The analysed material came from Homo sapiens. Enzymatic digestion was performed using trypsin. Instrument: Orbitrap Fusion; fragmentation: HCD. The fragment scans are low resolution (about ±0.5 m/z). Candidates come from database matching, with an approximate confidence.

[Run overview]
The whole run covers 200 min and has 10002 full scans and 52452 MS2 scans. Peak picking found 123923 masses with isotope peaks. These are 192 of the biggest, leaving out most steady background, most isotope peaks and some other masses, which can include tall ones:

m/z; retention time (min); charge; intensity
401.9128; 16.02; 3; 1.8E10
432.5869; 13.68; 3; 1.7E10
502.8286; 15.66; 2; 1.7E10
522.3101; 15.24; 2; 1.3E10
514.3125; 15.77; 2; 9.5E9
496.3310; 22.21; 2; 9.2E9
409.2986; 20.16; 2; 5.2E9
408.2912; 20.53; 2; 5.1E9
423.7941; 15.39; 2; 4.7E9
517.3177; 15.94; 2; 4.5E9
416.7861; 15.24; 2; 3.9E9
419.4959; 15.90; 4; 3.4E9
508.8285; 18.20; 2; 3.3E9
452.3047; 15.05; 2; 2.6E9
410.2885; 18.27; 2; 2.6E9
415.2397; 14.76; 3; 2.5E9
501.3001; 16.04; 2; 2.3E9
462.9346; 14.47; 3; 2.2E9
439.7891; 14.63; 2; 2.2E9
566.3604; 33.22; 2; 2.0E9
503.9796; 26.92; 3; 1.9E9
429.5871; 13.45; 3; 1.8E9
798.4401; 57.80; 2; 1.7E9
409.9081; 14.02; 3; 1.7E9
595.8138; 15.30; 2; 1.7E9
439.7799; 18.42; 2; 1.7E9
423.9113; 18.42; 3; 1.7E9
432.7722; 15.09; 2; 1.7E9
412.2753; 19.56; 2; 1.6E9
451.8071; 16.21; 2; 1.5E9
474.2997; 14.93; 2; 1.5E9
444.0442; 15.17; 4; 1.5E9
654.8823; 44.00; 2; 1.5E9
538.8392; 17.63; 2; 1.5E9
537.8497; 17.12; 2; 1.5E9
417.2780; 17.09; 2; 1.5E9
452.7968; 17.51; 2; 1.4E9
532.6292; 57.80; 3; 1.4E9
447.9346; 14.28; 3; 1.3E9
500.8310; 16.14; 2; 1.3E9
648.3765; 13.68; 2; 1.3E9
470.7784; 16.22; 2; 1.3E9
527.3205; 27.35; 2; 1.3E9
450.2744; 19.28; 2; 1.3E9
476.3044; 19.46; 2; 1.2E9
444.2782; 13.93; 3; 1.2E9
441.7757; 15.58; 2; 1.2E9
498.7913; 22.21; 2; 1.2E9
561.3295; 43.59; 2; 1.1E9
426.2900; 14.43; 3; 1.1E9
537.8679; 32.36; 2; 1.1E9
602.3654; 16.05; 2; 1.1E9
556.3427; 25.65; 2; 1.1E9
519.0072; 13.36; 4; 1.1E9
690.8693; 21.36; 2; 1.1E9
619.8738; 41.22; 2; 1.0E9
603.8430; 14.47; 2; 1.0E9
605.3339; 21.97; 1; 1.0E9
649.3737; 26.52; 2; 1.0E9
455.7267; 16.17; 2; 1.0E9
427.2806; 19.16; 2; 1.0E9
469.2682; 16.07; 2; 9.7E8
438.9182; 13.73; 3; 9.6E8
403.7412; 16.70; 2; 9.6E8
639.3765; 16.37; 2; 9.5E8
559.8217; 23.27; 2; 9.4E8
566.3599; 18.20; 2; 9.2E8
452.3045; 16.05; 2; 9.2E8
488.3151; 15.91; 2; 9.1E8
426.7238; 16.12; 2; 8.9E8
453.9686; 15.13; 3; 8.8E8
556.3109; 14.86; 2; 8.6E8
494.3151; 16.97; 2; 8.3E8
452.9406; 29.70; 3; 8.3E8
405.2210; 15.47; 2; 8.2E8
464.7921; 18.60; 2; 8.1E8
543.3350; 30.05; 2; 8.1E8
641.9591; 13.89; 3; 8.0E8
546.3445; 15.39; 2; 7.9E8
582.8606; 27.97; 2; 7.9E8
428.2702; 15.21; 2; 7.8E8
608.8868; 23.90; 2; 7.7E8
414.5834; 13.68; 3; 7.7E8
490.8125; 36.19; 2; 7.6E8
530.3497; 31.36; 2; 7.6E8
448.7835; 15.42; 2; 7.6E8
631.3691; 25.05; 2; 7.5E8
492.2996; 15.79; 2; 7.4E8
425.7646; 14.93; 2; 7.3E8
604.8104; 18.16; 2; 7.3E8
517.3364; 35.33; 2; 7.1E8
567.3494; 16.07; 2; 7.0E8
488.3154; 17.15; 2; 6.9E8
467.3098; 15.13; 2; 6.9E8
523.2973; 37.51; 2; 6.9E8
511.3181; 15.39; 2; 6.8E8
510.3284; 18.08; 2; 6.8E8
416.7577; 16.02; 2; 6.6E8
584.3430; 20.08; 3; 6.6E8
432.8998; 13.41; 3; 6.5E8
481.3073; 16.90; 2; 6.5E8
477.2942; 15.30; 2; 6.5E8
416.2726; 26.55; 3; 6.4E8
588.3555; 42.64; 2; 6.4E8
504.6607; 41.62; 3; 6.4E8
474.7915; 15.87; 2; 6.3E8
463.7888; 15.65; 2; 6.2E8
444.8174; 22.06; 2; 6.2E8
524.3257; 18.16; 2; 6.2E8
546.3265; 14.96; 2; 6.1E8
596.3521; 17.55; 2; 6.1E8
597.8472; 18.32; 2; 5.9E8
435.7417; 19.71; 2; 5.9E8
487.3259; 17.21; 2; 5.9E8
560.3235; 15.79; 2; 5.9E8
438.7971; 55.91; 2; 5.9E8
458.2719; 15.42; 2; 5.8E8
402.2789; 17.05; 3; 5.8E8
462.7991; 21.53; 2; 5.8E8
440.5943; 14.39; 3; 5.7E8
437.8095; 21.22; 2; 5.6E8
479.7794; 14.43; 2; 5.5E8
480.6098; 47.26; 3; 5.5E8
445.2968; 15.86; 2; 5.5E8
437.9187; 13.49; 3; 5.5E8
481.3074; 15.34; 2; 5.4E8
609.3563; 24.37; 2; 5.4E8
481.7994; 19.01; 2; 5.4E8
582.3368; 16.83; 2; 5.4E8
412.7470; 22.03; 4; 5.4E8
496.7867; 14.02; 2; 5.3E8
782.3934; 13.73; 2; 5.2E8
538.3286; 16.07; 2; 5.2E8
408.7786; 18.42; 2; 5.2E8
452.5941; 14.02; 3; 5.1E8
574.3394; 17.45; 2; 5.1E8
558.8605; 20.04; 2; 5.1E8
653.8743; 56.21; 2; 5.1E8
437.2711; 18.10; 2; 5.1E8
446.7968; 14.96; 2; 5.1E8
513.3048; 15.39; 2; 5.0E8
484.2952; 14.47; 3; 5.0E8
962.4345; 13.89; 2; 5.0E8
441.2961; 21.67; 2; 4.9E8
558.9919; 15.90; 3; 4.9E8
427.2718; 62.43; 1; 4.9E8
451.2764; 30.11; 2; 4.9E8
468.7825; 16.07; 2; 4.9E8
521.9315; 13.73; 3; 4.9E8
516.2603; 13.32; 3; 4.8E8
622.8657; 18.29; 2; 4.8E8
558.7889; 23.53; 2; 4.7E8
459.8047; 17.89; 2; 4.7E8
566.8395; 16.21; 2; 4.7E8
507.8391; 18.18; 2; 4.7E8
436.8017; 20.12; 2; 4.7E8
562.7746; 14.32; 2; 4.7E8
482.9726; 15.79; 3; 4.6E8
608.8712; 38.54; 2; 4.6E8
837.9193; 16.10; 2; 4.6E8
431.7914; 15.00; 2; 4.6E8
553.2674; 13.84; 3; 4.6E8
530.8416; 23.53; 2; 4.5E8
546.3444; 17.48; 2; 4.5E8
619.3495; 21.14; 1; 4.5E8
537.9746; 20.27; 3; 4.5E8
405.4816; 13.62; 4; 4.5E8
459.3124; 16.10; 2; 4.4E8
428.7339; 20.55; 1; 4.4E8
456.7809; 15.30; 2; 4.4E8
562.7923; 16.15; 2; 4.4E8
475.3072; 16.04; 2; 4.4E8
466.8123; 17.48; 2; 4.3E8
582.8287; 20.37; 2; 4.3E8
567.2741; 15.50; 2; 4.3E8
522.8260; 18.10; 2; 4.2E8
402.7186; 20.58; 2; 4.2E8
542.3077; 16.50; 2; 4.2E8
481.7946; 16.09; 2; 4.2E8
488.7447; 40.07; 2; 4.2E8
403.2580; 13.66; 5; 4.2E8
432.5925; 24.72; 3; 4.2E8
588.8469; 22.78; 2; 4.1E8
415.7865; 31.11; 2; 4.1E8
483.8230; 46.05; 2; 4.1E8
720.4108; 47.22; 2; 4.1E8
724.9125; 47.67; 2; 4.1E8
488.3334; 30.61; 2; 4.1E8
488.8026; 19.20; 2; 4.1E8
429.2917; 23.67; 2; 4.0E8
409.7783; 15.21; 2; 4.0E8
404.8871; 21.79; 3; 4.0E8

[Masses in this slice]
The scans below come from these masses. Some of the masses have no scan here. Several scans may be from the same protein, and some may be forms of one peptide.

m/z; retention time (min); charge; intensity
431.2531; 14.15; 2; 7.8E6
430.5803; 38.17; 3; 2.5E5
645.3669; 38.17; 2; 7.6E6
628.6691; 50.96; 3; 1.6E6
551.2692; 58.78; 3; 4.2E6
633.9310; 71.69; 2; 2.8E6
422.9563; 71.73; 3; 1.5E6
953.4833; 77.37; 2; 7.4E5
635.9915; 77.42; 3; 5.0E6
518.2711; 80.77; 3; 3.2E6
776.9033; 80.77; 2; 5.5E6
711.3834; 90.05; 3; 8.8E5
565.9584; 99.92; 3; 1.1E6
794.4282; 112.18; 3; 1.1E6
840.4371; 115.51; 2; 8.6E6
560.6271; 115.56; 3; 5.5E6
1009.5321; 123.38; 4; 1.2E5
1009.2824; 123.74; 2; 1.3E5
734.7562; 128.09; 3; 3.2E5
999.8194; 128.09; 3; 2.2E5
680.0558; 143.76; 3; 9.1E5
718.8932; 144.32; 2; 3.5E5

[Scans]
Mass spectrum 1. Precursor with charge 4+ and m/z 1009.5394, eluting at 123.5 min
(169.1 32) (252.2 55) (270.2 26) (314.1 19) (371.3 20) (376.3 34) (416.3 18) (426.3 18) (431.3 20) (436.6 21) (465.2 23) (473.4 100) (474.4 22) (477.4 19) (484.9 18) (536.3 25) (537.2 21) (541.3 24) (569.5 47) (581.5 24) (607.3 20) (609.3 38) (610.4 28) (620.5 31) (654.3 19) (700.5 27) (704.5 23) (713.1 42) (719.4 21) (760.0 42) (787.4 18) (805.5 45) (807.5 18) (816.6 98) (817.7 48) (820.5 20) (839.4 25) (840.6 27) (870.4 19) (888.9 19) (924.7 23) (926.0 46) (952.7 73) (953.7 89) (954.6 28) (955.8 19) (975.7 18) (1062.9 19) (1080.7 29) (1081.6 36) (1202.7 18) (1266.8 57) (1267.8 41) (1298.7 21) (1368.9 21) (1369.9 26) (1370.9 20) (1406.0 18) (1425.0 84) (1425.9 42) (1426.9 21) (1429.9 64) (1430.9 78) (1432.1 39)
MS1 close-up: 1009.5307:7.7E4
Call: (tmt)-VM(ox)EVTFQGEYPATLVSQGAEIIPSGTEHPVFPK(tmt) with an M+2 precursor (confidence 85%)
Fragment ions: 376.3 y1 | 473.4 y2 | 474.4 y2 iso1 | 620.5 y3 | 704.5 b4 | 713.1 y11²⁺ | 805.5 b5 | 816.6 y5 | 817.7 y5 iso1 | 952.7 b6 | 953.7 y6 | 1080.7 b7 | 1266.8 b9 | 1267.8 b9 iso1 | 1425.0 y11 | 1429.9 b10

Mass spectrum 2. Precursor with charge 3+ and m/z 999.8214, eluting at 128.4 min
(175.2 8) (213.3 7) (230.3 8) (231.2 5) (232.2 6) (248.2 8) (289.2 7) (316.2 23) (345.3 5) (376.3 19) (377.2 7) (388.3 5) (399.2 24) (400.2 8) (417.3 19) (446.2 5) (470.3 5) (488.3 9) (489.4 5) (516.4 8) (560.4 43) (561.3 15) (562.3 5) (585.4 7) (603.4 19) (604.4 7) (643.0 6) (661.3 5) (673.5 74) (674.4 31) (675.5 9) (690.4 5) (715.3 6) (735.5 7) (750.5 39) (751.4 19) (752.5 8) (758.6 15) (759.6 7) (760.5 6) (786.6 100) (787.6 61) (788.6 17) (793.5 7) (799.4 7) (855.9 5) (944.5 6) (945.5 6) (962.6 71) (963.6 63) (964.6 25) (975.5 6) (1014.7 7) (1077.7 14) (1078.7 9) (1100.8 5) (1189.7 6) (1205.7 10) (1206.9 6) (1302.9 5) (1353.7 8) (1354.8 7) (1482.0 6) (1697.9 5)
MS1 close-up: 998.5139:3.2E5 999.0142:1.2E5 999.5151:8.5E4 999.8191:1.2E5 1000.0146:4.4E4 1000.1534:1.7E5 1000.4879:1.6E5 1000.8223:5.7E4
Call: (tmt)-ASGDLIPW(diox)TVSEQFQDPDFGGLSGGR (confidence 80%)
Fragment ions: 175.2 y1 | 232.2 y2 | 289.2 y3 | 376.3 y4 | 377.2 y4 iso1 | 388.3 b2 | 417.3 a3 | 560.4 b4 | 561.3 b4 iso1 | 585.4 y7-H2O | 603.4 y7 | 604.4 y7 iso1 | 673.5 b5 | 674.4 b5 iso1 | 750.5 y8 | 751.4 y8 iso1 | 758.6 a6 | 786.6 b6 | 787.6 b6 iso1 | 944.5 y10-H2O | 945.5 y10-NH3 | 962.6 y10 | 1077.7 y11 | 1078.7 y11 iso1 | 1205.7 y12 | 1206.9 y12 iso1 | 1302.9 b22-H2O²⁺

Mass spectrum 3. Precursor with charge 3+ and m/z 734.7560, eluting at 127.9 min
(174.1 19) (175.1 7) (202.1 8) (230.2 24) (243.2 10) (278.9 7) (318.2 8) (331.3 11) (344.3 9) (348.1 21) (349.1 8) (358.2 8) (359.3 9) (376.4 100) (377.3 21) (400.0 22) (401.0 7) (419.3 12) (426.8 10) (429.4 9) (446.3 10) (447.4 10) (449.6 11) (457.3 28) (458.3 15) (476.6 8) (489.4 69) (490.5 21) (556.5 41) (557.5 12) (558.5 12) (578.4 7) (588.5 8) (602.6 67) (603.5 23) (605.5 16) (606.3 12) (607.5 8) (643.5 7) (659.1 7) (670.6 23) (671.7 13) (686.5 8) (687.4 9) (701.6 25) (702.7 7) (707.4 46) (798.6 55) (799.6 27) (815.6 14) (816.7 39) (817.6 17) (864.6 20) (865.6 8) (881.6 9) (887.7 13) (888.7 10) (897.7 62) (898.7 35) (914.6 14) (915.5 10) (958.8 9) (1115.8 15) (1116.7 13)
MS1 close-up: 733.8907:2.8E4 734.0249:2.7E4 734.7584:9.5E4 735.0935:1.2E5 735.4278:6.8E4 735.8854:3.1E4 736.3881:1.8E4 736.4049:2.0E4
Call: (tmt)-QVVNQVW(diox)EAADVLIK(tmt) (confidence 90%)
Fragment ions: 278.9 b3²⁺ | 376.4 y1 | 377.3 y1 iso1 | 429.4 a2 | 457.3 b2 | 489.4 y2 | 490.5 y2 iso1 | 556.5 b3 | 557.5 b3 iso1 | 558.5 b7²⁺ | 602.6 y3 | 603.5 y3 iso1 | 670.6 b4 | 671.7 b4 iso1 | 701.6 y4 | 702.7 y4 iso1 | 798.6 b5 | 799.6 b5 iso1 | 816.7 y5 | 817.6 y5 iso1 | 887.7 y6 | 897.7 b6 | 898.7 b6 iso1 | 958.8 y7 | 1115.8 b7 | 1116.7 b7 iso1

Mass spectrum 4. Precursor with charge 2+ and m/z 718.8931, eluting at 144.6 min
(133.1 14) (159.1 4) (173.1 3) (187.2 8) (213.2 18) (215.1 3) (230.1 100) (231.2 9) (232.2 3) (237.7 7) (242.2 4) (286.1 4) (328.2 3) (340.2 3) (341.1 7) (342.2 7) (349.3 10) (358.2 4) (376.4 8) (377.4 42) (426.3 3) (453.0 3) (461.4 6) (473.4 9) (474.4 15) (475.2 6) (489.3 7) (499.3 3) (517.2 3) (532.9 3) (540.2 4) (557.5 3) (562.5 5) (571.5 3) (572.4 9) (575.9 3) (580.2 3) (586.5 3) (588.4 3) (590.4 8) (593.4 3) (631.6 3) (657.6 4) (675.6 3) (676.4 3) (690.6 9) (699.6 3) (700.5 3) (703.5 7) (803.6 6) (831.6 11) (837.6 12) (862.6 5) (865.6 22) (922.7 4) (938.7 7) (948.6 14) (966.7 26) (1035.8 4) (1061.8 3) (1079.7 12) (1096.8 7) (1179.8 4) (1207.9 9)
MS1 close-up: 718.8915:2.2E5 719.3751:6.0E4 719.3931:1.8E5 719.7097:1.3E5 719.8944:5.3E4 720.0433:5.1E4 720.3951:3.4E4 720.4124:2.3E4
Call: (tmt)-FPPFFTLQPN (confidence 99%)
Fragment ions: 133.1 y1 | 213.2 y2-NH3 | 230.1 y2 | 340.2 y3-H2O | 349.3 a1 | 358.2 y3 | 377.4 b1 | 474.4 b2 | 475.2 b2 iso1 | 571.5 b3 | 572.4 y5 | 690.6 a4 | 700.5 b4-H2O | 837.6 a5 | 865.6 b5 | 938.7 a6 | 948.6 b6-H2O | 966.7 b6 | 1061.8 b7-H2O | 1079.7 b7 | 1179.8 a8 | 1207.9 b8

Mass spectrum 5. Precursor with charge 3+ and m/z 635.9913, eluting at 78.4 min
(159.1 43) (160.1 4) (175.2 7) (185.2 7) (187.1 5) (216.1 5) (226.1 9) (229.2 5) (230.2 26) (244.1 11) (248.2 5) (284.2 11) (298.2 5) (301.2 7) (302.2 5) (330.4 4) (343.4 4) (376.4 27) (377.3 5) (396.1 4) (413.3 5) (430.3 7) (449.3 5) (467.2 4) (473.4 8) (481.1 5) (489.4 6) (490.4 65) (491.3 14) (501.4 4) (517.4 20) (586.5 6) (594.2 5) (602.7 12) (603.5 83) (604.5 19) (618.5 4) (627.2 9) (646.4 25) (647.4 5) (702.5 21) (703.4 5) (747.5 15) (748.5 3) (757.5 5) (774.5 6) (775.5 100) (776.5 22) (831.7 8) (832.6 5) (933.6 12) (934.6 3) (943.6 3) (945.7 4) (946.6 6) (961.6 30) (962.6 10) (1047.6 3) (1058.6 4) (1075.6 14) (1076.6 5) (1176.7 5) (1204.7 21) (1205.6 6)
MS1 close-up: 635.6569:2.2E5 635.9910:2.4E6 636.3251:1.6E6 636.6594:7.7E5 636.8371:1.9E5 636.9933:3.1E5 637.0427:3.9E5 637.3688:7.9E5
Call: (tmt)-GDDEEWNEVLNK(tmt) (confidence 99%)
Fragment ions: 159.1 immonium W | 376.4 y1 | 377.3 y1 iso1 | 473.4 y6²⁺ or y2-NH3 | 489.4 a3 | 490.4 y2 | 491.3 y2 iso1 | 517.4 b3 | 586.5 y3-NH3 | 602.7 b8²⁺ | 603.5 y3 | 604.5 y3 iso1 | 646.4 b4 | 647.4 b4 iso1 | 702.5 y4 | 703.4 y4 iso1 | 747.5 a5 | 775.5 b5 | 776.5 b5 iso1 | 831.7 y5 | 832.6 y5 iso1 | 933.6 a6 | 943.6 b6-H2O | 945.7 y6 | 961.6 b6 | 962.6 b6 iso1 | 1058.6 b7-NH3 | 1075.6 b7 | 1076.6 b7 iso1 | 1204.7 b8 | 1205.6 b8 iso1

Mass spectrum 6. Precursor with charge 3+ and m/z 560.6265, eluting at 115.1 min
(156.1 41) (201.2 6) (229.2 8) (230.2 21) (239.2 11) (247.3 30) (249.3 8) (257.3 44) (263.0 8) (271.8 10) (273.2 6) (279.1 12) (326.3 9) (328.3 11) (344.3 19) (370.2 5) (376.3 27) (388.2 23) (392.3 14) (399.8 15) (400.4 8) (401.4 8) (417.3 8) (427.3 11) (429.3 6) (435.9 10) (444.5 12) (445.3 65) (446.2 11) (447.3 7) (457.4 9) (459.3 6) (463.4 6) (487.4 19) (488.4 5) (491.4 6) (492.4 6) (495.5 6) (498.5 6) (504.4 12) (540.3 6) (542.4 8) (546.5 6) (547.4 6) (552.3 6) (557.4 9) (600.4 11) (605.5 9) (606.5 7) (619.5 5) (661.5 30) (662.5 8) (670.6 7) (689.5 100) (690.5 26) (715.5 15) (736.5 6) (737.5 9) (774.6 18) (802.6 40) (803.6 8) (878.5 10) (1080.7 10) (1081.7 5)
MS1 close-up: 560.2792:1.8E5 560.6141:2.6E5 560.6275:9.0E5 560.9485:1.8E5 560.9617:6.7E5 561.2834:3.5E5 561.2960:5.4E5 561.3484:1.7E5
Call: (tmt)-NTPFLYDLVMTH (confidence 99%)
Fragment ions: 156.1 y1 | 239.2 y2-H2O | 257.3 y2 | 344.3 b1 | 370.2 y3-H2O | 388.2 y3 | 417.3 a2 | 427.3 b2-H2O | 445.3 b2 | 446.2 b2 iso1 | 487.4 y4 | 488.4 y4 iso1 | 542.4 b3 | 600.4 y5 | 661.5 a4 | 689.5 b4 | 690.5 b4 iso1 | 715.5 y6 | 774.6 a5 | 802.6 b5 | 803.6 b5 iso1 | 878.5 y7 | 1080.7 b7 | 1081.7 b7 iso1

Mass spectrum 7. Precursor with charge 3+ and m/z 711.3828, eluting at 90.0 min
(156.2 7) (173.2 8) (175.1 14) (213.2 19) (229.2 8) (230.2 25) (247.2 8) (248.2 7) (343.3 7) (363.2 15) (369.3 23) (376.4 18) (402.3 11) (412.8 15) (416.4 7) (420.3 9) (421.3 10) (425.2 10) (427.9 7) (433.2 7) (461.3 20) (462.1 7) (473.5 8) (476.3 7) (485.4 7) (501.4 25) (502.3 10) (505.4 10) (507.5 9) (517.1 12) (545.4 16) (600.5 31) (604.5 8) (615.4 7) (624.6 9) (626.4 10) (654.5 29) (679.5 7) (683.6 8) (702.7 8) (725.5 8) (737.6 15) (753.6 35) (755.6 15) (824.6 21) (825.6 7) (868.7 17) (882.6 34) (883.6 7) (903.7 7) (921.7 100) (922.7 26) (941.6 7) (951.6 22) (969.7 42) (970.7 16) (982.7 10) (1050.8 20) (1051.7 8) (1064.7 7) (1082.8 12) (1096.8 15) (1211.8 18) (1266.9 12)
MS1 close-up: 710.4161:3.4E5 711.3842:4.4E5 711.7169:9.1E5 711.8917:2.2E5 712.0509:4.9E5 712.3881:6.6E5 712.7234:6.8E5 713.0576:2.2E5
Call: (tmt)-W(kyn)SFVESLEPSHVVQVR (confidence 90%)
Fragment ions: 175.1 y1 | 402.3 y3 | 420.3 b1 | 461.3 y8²⁺ | 485.4 b6²⁺ | 501.4 y4 | 502.3 y4 iso1 | 507.5 b2 | 517.1 y9-H2O²⁺ | 600.5 y5 | 654.5 b3 | 725.5 a4 | 737.6 y6 | 753.6 b4 | 824.6 y7 | 825.6 y7 iso1 | 882.6 b5 | 883.6 b5 iso1 | 903.7 y8-H2O | 921.7 y8 | 922.7 y8 iso1 | 941.6 a6 | 951.6 b6-H2O | 969.7 b6 | 970.7 b6 iso1 | 1050.8 y9 | 1051.7 y9 iso1 | 1064.7 b7-H2O | 1082.8 b7 | 1211.8 b8

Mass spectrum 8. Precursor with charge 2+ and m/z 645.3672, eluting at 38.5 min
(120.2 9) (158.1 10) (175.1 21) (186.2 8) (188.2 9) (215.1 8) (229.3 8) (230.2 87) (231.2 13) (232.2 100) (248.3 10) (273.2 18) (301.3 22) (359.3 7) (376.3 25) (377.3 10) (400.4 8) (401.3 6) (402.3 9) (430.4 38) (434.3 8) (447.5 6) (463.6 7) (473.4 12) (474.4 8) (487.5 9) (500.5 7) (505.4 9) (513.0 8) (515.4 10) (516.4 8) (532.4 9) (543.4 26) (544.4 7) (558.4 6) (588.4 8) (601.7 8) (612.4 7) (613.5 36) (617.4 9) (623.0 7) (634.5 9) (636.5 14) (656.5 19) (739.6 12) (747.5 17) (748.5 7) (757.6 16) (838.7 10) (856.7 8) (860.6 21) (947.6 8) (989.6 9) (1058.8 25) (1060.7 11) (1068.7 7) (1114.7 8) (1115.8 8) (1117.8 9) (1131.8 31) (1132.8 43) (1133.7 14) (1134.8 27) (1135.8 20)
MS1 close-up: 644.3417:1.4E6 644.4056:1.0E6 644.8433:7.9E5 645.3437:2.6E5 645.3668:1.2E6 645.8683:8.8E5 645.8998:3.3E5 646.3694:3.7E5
Call: (tmt)-AEIITVSDGR (confidence 99%)
Fragment ions: 158.1 y1-NH3 | 175.1 y1 | 215.1 y2-NH3 | 232.2 y2 | 273.2 a1 | 301.3 b1 | 402.3 a2 | 430.4 b2 | 434.3 y4 | 515.4 a3 | 543.4 b3 | 544.4 b3 iso1 | 634.5 y6 | 636.5 prec-H2O²⁺ | 656.5 b4 | 739.6 b5-H2O | 747.5 y7 | 748.5 y7 iso1 | 757.6 b5 | 838.7 b6-H2O | 856.7 b6 | 860.6 y8 | 989.6 y9 | 1058.8 b8

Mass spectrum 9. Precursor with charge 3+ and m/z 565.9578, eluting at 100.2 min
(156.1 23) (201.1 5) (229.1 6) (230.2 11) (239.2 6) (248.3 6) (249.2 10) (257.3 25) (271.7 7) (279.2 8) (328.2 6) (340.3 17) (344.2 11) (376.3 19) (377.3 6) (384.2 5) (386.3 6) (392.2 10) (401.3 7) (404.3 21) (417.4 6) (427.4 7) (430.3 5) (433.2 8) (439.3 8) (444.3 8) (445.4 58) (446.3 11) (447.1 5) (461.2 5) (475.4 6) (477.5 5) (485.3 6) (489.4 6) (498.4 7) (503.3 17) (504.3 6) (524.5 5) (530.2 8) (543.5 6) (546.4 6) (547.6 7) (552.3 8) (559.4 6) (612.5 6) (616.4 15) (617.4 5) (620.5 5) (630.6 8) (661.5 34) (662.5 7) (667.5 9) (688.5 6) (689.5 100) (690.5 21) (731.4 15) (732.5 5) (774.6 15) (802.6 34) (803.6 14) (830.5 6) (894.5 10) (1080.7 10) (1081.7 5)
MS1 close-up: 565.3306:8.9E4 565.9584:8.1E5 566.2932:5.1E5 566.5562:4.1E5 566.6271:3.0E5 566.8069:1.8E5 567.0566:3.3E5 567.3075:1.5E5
Relative to scan 6, the neutral mass is about 15.99 Da heavier. Shared peaks include that scan's b1, b2, b4, b5, b7, y1 and y2. Moved by the same mass: scan 6's y3 to 404.3, y4 to 503.3, y5 to 616.4, y6 to 731.4, y7 to 894.5.
Call: (tmt)-NTPFLYDLVM(ox)TH (confidence 99%)
Fragment ions: 156.1 y1 | 239.2 y2-H2O | 257.3 y2 | 344.2 b1 | 386.3 y3-H2O | 404.3 y3 | 417.4 a2 | 427.4 b2-H2O | 445.4 b2 | 446.3 b2 iso1 | 485.3 y4-H2O | 503.3 y4 | 616.4 y5 | 661.5 a4 | 689.5 b4 | 690.5 b4 iso1 | 731.4 y6 | 732.5 y6 iso1 | 774.6 a5 | 802.6 b5 | 803.6 b5 iso1 | 894.5 y7 | 1080.7 b7 | 1081.7 b7 iso1

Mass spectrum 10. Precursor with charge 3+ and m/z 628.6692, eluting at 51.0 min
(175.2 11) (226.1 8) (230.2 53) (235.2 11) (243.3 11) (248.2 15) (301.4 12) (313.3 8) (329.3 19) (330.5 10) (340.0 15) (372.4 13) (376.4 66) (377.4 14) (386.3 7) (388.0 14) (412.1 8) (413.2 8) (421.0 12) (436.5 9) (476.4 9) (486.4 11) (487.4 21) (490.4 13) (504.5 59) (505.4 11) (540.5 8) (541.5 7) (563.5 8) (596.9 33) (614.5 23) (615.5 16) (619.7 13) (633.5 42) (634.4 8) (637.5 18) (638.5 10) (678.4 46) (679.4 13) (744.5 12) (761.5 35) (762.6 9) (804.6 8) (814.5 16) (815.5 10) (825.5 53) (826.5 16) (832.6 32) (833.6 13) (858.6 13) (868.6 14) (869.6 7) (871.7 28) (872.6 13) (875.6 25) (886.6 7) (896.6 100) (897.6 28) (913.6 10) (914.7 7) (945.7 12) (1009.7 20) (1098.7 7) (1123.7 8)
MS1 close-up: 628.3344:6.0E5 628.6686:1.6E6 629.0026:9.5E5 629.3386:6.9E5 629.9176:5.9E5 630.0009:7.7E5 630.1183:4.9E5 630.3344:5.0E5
Call: (tmt)-VM(ox)SDFAINQEQK(tmt) (confidence 99%)
Fragment ions: 301.4 a1 | 329.3 b1 | 376.4 y1 | 377.4 y1 iso1 | 476.4 b2 | 487.4 y2-NH3 | 504.5 y2 | 563.5 b3 | 633.5 y3 | 634.4 y3 iso1 | 678.4 b4 | 679.4 b4 iso1 | 744.5 y4-NH3 | 761.5 y4 | 762.6 y4 iso1 | 825.5 b5 | 826.5 b5 iso1 | 858.6 y5-NH3 | 875.6 y5 | 896.6 b6 | 897.6 b6 iso1 | 1009.7 b7 | 1123.7 b8

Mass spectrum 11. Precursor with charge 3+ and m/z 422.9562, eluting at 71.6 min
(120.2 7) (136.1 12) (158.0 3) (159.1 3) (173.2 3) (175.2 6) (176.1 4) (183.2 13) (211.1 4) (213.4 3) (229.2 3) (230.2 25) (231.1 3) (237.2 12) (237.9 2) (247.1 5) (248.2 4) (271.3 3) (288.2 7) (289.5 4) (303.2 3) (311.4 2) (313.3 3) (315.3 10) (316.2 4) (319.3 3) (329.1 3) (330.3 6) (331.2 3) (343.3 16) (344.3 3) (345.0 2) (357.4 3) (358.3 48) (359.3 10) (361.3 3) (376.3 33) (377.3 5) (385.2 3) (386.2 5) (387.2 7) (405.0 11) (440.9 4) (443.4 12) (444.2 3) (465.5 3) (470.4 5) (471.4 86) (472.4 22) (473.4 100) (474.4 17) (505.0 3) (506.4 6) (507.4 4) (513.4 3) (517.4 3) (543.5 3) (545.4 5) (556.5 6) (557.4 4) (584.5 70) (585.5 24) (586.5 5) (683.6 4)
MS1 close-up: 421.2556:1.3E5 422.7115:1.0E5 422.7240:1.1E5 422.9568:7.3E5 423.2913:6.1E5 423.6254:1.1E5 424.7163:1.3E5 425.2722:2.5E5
Call: (tmt)-QLLPLPK(tmt) (confidence 85%); alternatively (tmt)-QLLPIPK(tmt) (confidence 15%)
Fragment ions under the best match: 237.2 y2²⁺ | 330.3 a1 | 358.3 b1 | 376.3 y1 | 377.3 y1 iso1 | 443.4 a2 | 471.4 b2 | 472.4 b2 iso1 | 473.4 y2 | 474.4 y2 iso1 | 556.5 a3 | 584.5 b3 | 585.5 b3 iso1 | 683.6 y4

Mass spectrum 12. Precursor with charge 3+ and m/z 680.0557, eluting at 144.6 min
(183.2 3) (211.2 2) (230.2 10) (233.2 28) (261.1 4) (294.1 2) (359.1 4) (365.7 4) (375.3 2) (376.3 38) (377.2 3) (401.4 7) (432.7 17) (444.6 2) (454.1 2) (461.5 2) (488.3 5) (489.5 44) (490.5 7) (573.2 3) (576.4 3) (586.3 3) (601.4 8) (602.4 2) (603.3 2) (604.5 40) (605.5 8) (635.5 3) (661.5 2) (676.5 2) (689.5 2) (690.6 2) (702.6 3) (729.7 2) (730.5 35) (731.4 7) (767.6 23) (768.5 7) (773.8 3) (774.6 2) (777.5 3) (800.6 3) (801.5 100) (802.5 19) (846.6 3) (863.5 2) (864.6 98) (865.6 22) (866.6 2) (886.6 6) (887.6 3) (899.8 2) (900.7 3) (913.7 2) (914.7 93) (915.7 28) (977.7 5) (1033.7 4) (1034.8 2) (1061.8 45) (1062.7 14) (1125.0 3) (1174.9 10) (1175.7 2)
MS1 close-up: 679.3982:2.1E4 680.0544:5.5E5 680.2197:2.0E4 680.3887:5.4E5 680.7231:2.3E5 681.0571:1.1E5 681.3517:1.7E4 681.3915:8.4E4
Call: (tmt)-EELEALFLPYDLK(tmt) (confidence 99%)
Fragment ions: 376.3 y1 | 377.2 y1 iso1 | 432.7 y5²⁺ | 488.3 b2 | 489.5 y2 | 490.5 y2 iso1 | 601.4 b3 | 602.4 b3 iso1 | 604.5 y3 | 605.5 y3 iso1 | 730.5 b4 | 731.4 b4 iso1 | 767.6 y4 | 768.5 y4 iso1 | 801.5 b5 | 802.5 b5 iso1 | 846.6 y5-H2O | 864.6 y5 | 865.6 y5 iso1 | 914.7 b6 | 915.7 b6 iso1 | 977.7 y6 | 1061.8 b7 | 1062.7 b7 iso1 | 1174.9 b8 | 1175.7 b8 iso1

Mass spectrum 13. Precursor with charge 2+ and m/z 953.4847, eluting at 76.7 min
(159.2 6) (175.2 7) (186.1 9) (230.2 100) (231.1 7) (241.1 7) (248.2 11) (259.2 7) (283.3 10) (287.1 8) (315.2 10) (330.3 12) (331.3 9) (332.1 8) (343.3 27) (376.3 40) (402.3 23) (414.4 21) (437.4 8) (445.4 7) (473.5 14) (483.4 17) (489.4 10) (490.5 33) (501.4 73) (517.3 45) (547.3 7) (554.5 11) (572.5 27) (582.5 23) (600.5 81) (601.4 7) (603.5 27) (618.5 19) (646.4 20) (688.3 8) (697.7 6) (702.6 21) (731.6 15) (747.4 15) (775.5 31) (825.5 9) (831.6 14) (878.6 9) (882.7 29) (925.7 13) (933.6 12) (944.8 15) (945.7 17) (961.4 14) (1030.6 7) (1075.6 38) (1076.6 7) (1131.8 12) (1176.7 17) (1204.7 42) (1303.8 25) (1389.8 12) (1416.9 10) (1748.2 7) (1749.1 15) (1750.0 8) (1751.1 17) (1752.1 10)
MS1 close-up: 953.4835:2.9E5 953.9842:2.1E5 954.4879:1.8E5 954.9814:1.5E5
The same neutral mass as scan 5, at another charge, but 2 min earlier. Recurring here: scan 5's b7, b8, y1, y2, y3, y4, y5 and y6.
Call: (tmt)-GDDEEWNEVLNK(tmt) (confidence 99%)
Fragment ions: 159.2 immonium W | 259.2 a1 | 376.3 y1 | 402.3 b2 | 473.5 y6²⁺ or y2-NH3 | 489.4 a3 | 490.5 y2 | 517.3 b3 | 603.5 y3 | 618.5 a4 | 646.4 b4 | 702.6 y4 | 747.4 a5 | 775.5 b5 | 831.6 y5 | 944.8 prec-H2O²⁺ | 945.7 y6 | 961.4 b6 | 1075.6 b7 | 1076.6 b7 iso1 | 1131.8 y7 | 1204.7 b8 | 1303.8 b9 | 1389.8 y9 | 1416.9 b10

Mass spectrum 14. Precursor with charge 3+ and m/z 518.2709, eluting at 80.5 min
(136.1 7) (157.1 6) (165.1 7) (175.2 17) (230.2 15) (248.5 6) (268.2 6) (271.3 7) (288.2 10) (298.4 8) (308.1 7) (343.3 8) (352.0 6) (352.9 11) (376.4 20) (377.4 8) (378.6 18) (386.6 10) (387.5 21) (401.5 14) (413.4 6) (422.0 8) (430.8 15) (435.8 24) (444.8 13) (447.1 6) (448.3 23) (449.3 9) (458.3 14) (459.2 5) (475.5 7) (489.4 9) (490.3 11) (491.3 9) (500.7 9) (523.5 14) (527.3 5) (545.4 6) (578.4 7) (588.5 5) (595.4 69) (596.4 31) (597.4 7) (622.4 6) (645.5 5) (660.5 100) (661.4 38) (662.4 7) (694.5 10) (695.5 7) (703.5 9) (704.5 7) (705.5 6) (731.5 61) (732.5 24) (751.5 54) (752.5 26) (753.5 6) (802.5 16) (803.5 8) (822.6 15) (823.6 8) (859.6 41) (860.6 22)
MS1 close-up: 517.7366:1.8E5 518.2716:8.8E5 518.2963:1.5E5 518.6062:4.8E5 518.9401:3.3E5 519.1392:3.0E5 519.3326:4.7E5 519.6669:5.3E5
Call: (tmt)-LDSDAAGVFC(cam)IR (confidence 99%)
Fragment ions: 175.2 y1 | 271.3 y2-NH3 | 288.2 y2 | 298.4 y4²⁺ | 343.3 b1 | 376.4 y6²⁺ | 448.3 y3 | 449.3 y3 iso1 | 458.3 b2 | 459.2 b2 iso1 | 527.3 b3-H2O | 545.4 b3 | 578.4 y4-NH3 | 595.4 y4 | 596.4 y4 iso1 | 660.5 b4 | 661.4 b4 iso1 | 694.5 y5 | 703.5 a5 | 731.5 b5 | 732.5 b5 iso1 | 751.5 y6 | 752.5 y6 iso1 | 802.5 b6 | 803.5 b6 iso1 | 822.6 y7 | 823.6 y7 iso1 | 859.6 b7 | 860.6 b7 iso1

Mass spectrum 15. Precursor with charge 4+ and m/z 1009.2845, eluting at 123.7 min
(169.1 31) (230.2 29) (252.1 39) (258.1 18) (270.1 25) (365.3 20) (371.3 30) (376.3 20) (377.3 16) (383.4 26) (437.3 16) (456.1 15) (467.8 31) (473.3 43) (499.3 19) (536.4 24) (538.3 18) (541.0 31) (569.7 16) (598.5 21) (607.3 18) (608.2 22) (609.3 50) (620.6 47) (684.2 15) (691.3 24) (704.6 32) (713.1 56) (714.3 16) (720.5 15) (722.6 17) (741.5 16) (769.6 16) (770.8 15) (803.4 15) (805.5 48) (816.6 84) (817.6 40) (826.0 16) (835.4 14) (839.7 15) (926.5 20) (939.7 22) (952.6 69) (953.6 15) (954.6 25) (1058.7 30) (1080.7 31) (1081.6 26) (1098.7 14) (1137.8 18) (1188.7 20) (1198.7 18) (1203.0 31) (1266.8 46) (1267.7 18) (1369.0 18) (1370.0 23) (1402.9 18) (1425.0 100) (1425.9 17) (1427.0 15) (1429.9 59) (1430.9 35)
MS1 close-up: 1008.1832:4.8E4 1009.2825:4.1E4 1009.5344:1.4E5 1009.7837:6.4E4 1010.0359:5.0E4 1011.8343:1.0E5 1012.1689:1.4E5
Call: (tmt)-VM(ox)EVTFQGEYPATLVSQGAEIIPSGTEHPVFPK(tmt) with an M+1 precursor (confidence 98%)
Fragment ions: 376.3 y1 | 473.3 y2 | 541.0 b7²⁺ | 620.6 y3 | 704.6 b4 | 713.1 y11²⁺ | 769.6 y12²⁺ | 805.5 b5 | 816.6 y5 | 817.6 y5 iso1 | 826.0 y13²⁺ | 952.6 b6 | 953.6 b6 iso1 | 954.6 y16²⁺ | 1080.7 b7 | 1081.6 b7 iso1 | 1137.8 b8 | 1266.8 b9 | 1267.7 b9 iso1 | 1425.0 y11 | 1429.9 b10 | 1430.9 b10 iso1

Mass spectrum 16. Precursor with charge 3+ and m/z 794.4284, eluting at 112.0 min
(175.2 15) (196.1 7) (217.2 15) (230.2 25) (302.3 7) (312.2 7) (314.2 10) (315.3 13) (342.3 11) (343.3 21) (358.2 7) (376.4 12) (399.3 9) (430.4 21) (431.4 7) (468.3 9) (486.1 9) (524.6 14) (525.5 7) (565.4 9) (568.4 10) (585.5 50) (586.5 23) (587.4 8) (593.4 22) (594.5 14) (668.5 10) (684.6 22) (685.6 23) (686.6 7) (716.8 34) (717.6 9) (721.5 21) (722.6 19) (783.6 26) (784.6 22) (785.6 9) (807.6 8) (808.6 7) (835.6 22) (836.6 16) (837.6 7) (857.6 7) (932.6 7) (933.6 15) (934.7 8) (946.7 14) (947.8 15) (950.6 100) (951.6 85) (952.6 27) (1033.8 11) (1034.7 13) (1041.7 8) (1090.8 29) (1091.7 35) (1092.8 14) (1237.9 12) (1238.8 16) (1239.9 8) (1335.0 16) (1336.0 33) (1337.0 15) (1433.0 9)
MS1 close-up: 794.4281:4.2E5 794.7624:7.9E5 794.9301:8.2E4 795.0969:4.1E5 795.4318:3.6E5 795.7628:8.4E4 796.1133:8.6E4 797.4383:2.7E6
Call: (tmt)-LSYQNDPPFGSYVVPITVR (confidence 99%)
Fragment ions: 175.2 y1 | 343.3 b1 | 358.2 y3-NH3 | 430.4 b2 | 431.4 b2 iso1 | 565.4 a3 | 568.4 y5-NH3 | 585.5 y5 | 586.5 y5 iso1 | 593.4 b3 | 684.6 y6 | 716.8 y13²⁺ | 721.5 b4 | 783.6 y7 | 807.6 a5 | 835.6 b5 | 932.6 b6-H2O | 933.6 b6-NH3 | 934.7 b6-NH3 iso1 | 946.7 y8 | 947.8 b15²⁺ | 950.6 b6 | 1033.8 y9 | 1090.8 y10 | 1237.9 y11 | 1335.0 y12

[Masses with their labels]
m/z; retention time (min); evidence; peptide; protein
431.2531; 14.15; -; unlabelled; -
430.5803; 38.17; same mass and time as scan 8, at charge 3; (tmt)-AEIITVSDGR; VPS25
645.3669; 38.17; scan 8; (tmt)-AEIITVSDGR; VPS25
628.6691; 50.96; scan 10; (tmt)-VM(ox)SDFAINQEQK(tmt); PTCD3
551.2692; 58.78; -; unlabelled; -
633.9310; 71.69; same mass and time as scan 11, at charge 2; (tmt)-QLLPLPK(tmt); MED12 (or a close relative)
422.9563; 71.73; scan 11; (tmt)-QLLPLPK(tmt); MED12 (or a close relative)
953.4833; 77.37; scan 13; (tmt)-GDDEEWNEVLNK(tmt); NAT10
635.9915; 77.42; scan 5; (tmt)-GDDEEWNEVLNK(tmt); NAT10
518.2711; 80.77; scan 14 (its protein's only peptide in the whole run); (tmt)-LDSDAAGVFC(cam)IR; POLR1F (rests on one peptide)
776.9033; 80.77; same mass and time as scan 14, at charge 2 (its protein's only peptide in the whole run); (tmt)-LDSDAAGVFC(cam)IR; POLR1F (rests on one peptide)
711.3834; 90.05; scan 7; (tmt)-W(kyn)SFVESLEPSHVVQVR; MRPL45
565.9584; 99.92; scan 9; (tmt)-NTPFLYDLVM(ox)TH; RBBP4 (or a close relative)
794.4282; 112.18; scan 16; (tmt)-LSYQNDPPFGSYVVPITVR; DSC2
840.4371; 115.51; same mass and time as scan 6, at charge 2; (tmt)-NTPFLYDLVMTH; RBBP4 (or a close relative)
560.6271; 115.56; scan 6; (tmt)-NTPFLYDLVMTH; RBBP4 (or a close relative)
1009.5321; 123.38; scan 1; (tmt)-VM(ox)EVTFQGEYPATLVSQGAEIIPSGTEHPVFPK(tmt) with an M+2 precursor; NUFIP2
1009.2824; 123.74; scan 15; (tmt)-VM(ox)EVTFQGEYPATLVSQGAEIIPSGTEHPVFPK(tmt) with an M+1 precursor; NUFIP2
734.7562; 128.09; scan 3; (tmt)-QVVNQVW(diox)EAADVLIK(tmt); HUWE1
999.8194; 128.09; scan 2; (tmt)-ASGDLIPW(diox)TVSEQFQDPDFGGLSGGR (uncertain); NAT10, if the peptide is right
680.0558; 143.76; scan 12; (tmt)-EELEALFLPYDLK(tmt); NAT10
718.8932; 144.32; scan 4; (tmt)-FPPFFTLQPN; VPS25

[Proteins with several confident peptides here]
- Scans 4 and 8: 2 peptides of Vacuolar protein-sorting-associated protein 25 (VPS25, Q9BRG1). These scans cover residues 13-22 and 162-171 of its 176 residues.
- Scans 5, 12 and 13: 2 peptides of RNA cytidine acetyltransferase (NAT10, Q9H0A0). These scans cover residues 811-823 and 967-978 of its 1025 residues. Scan 2 may belong here too.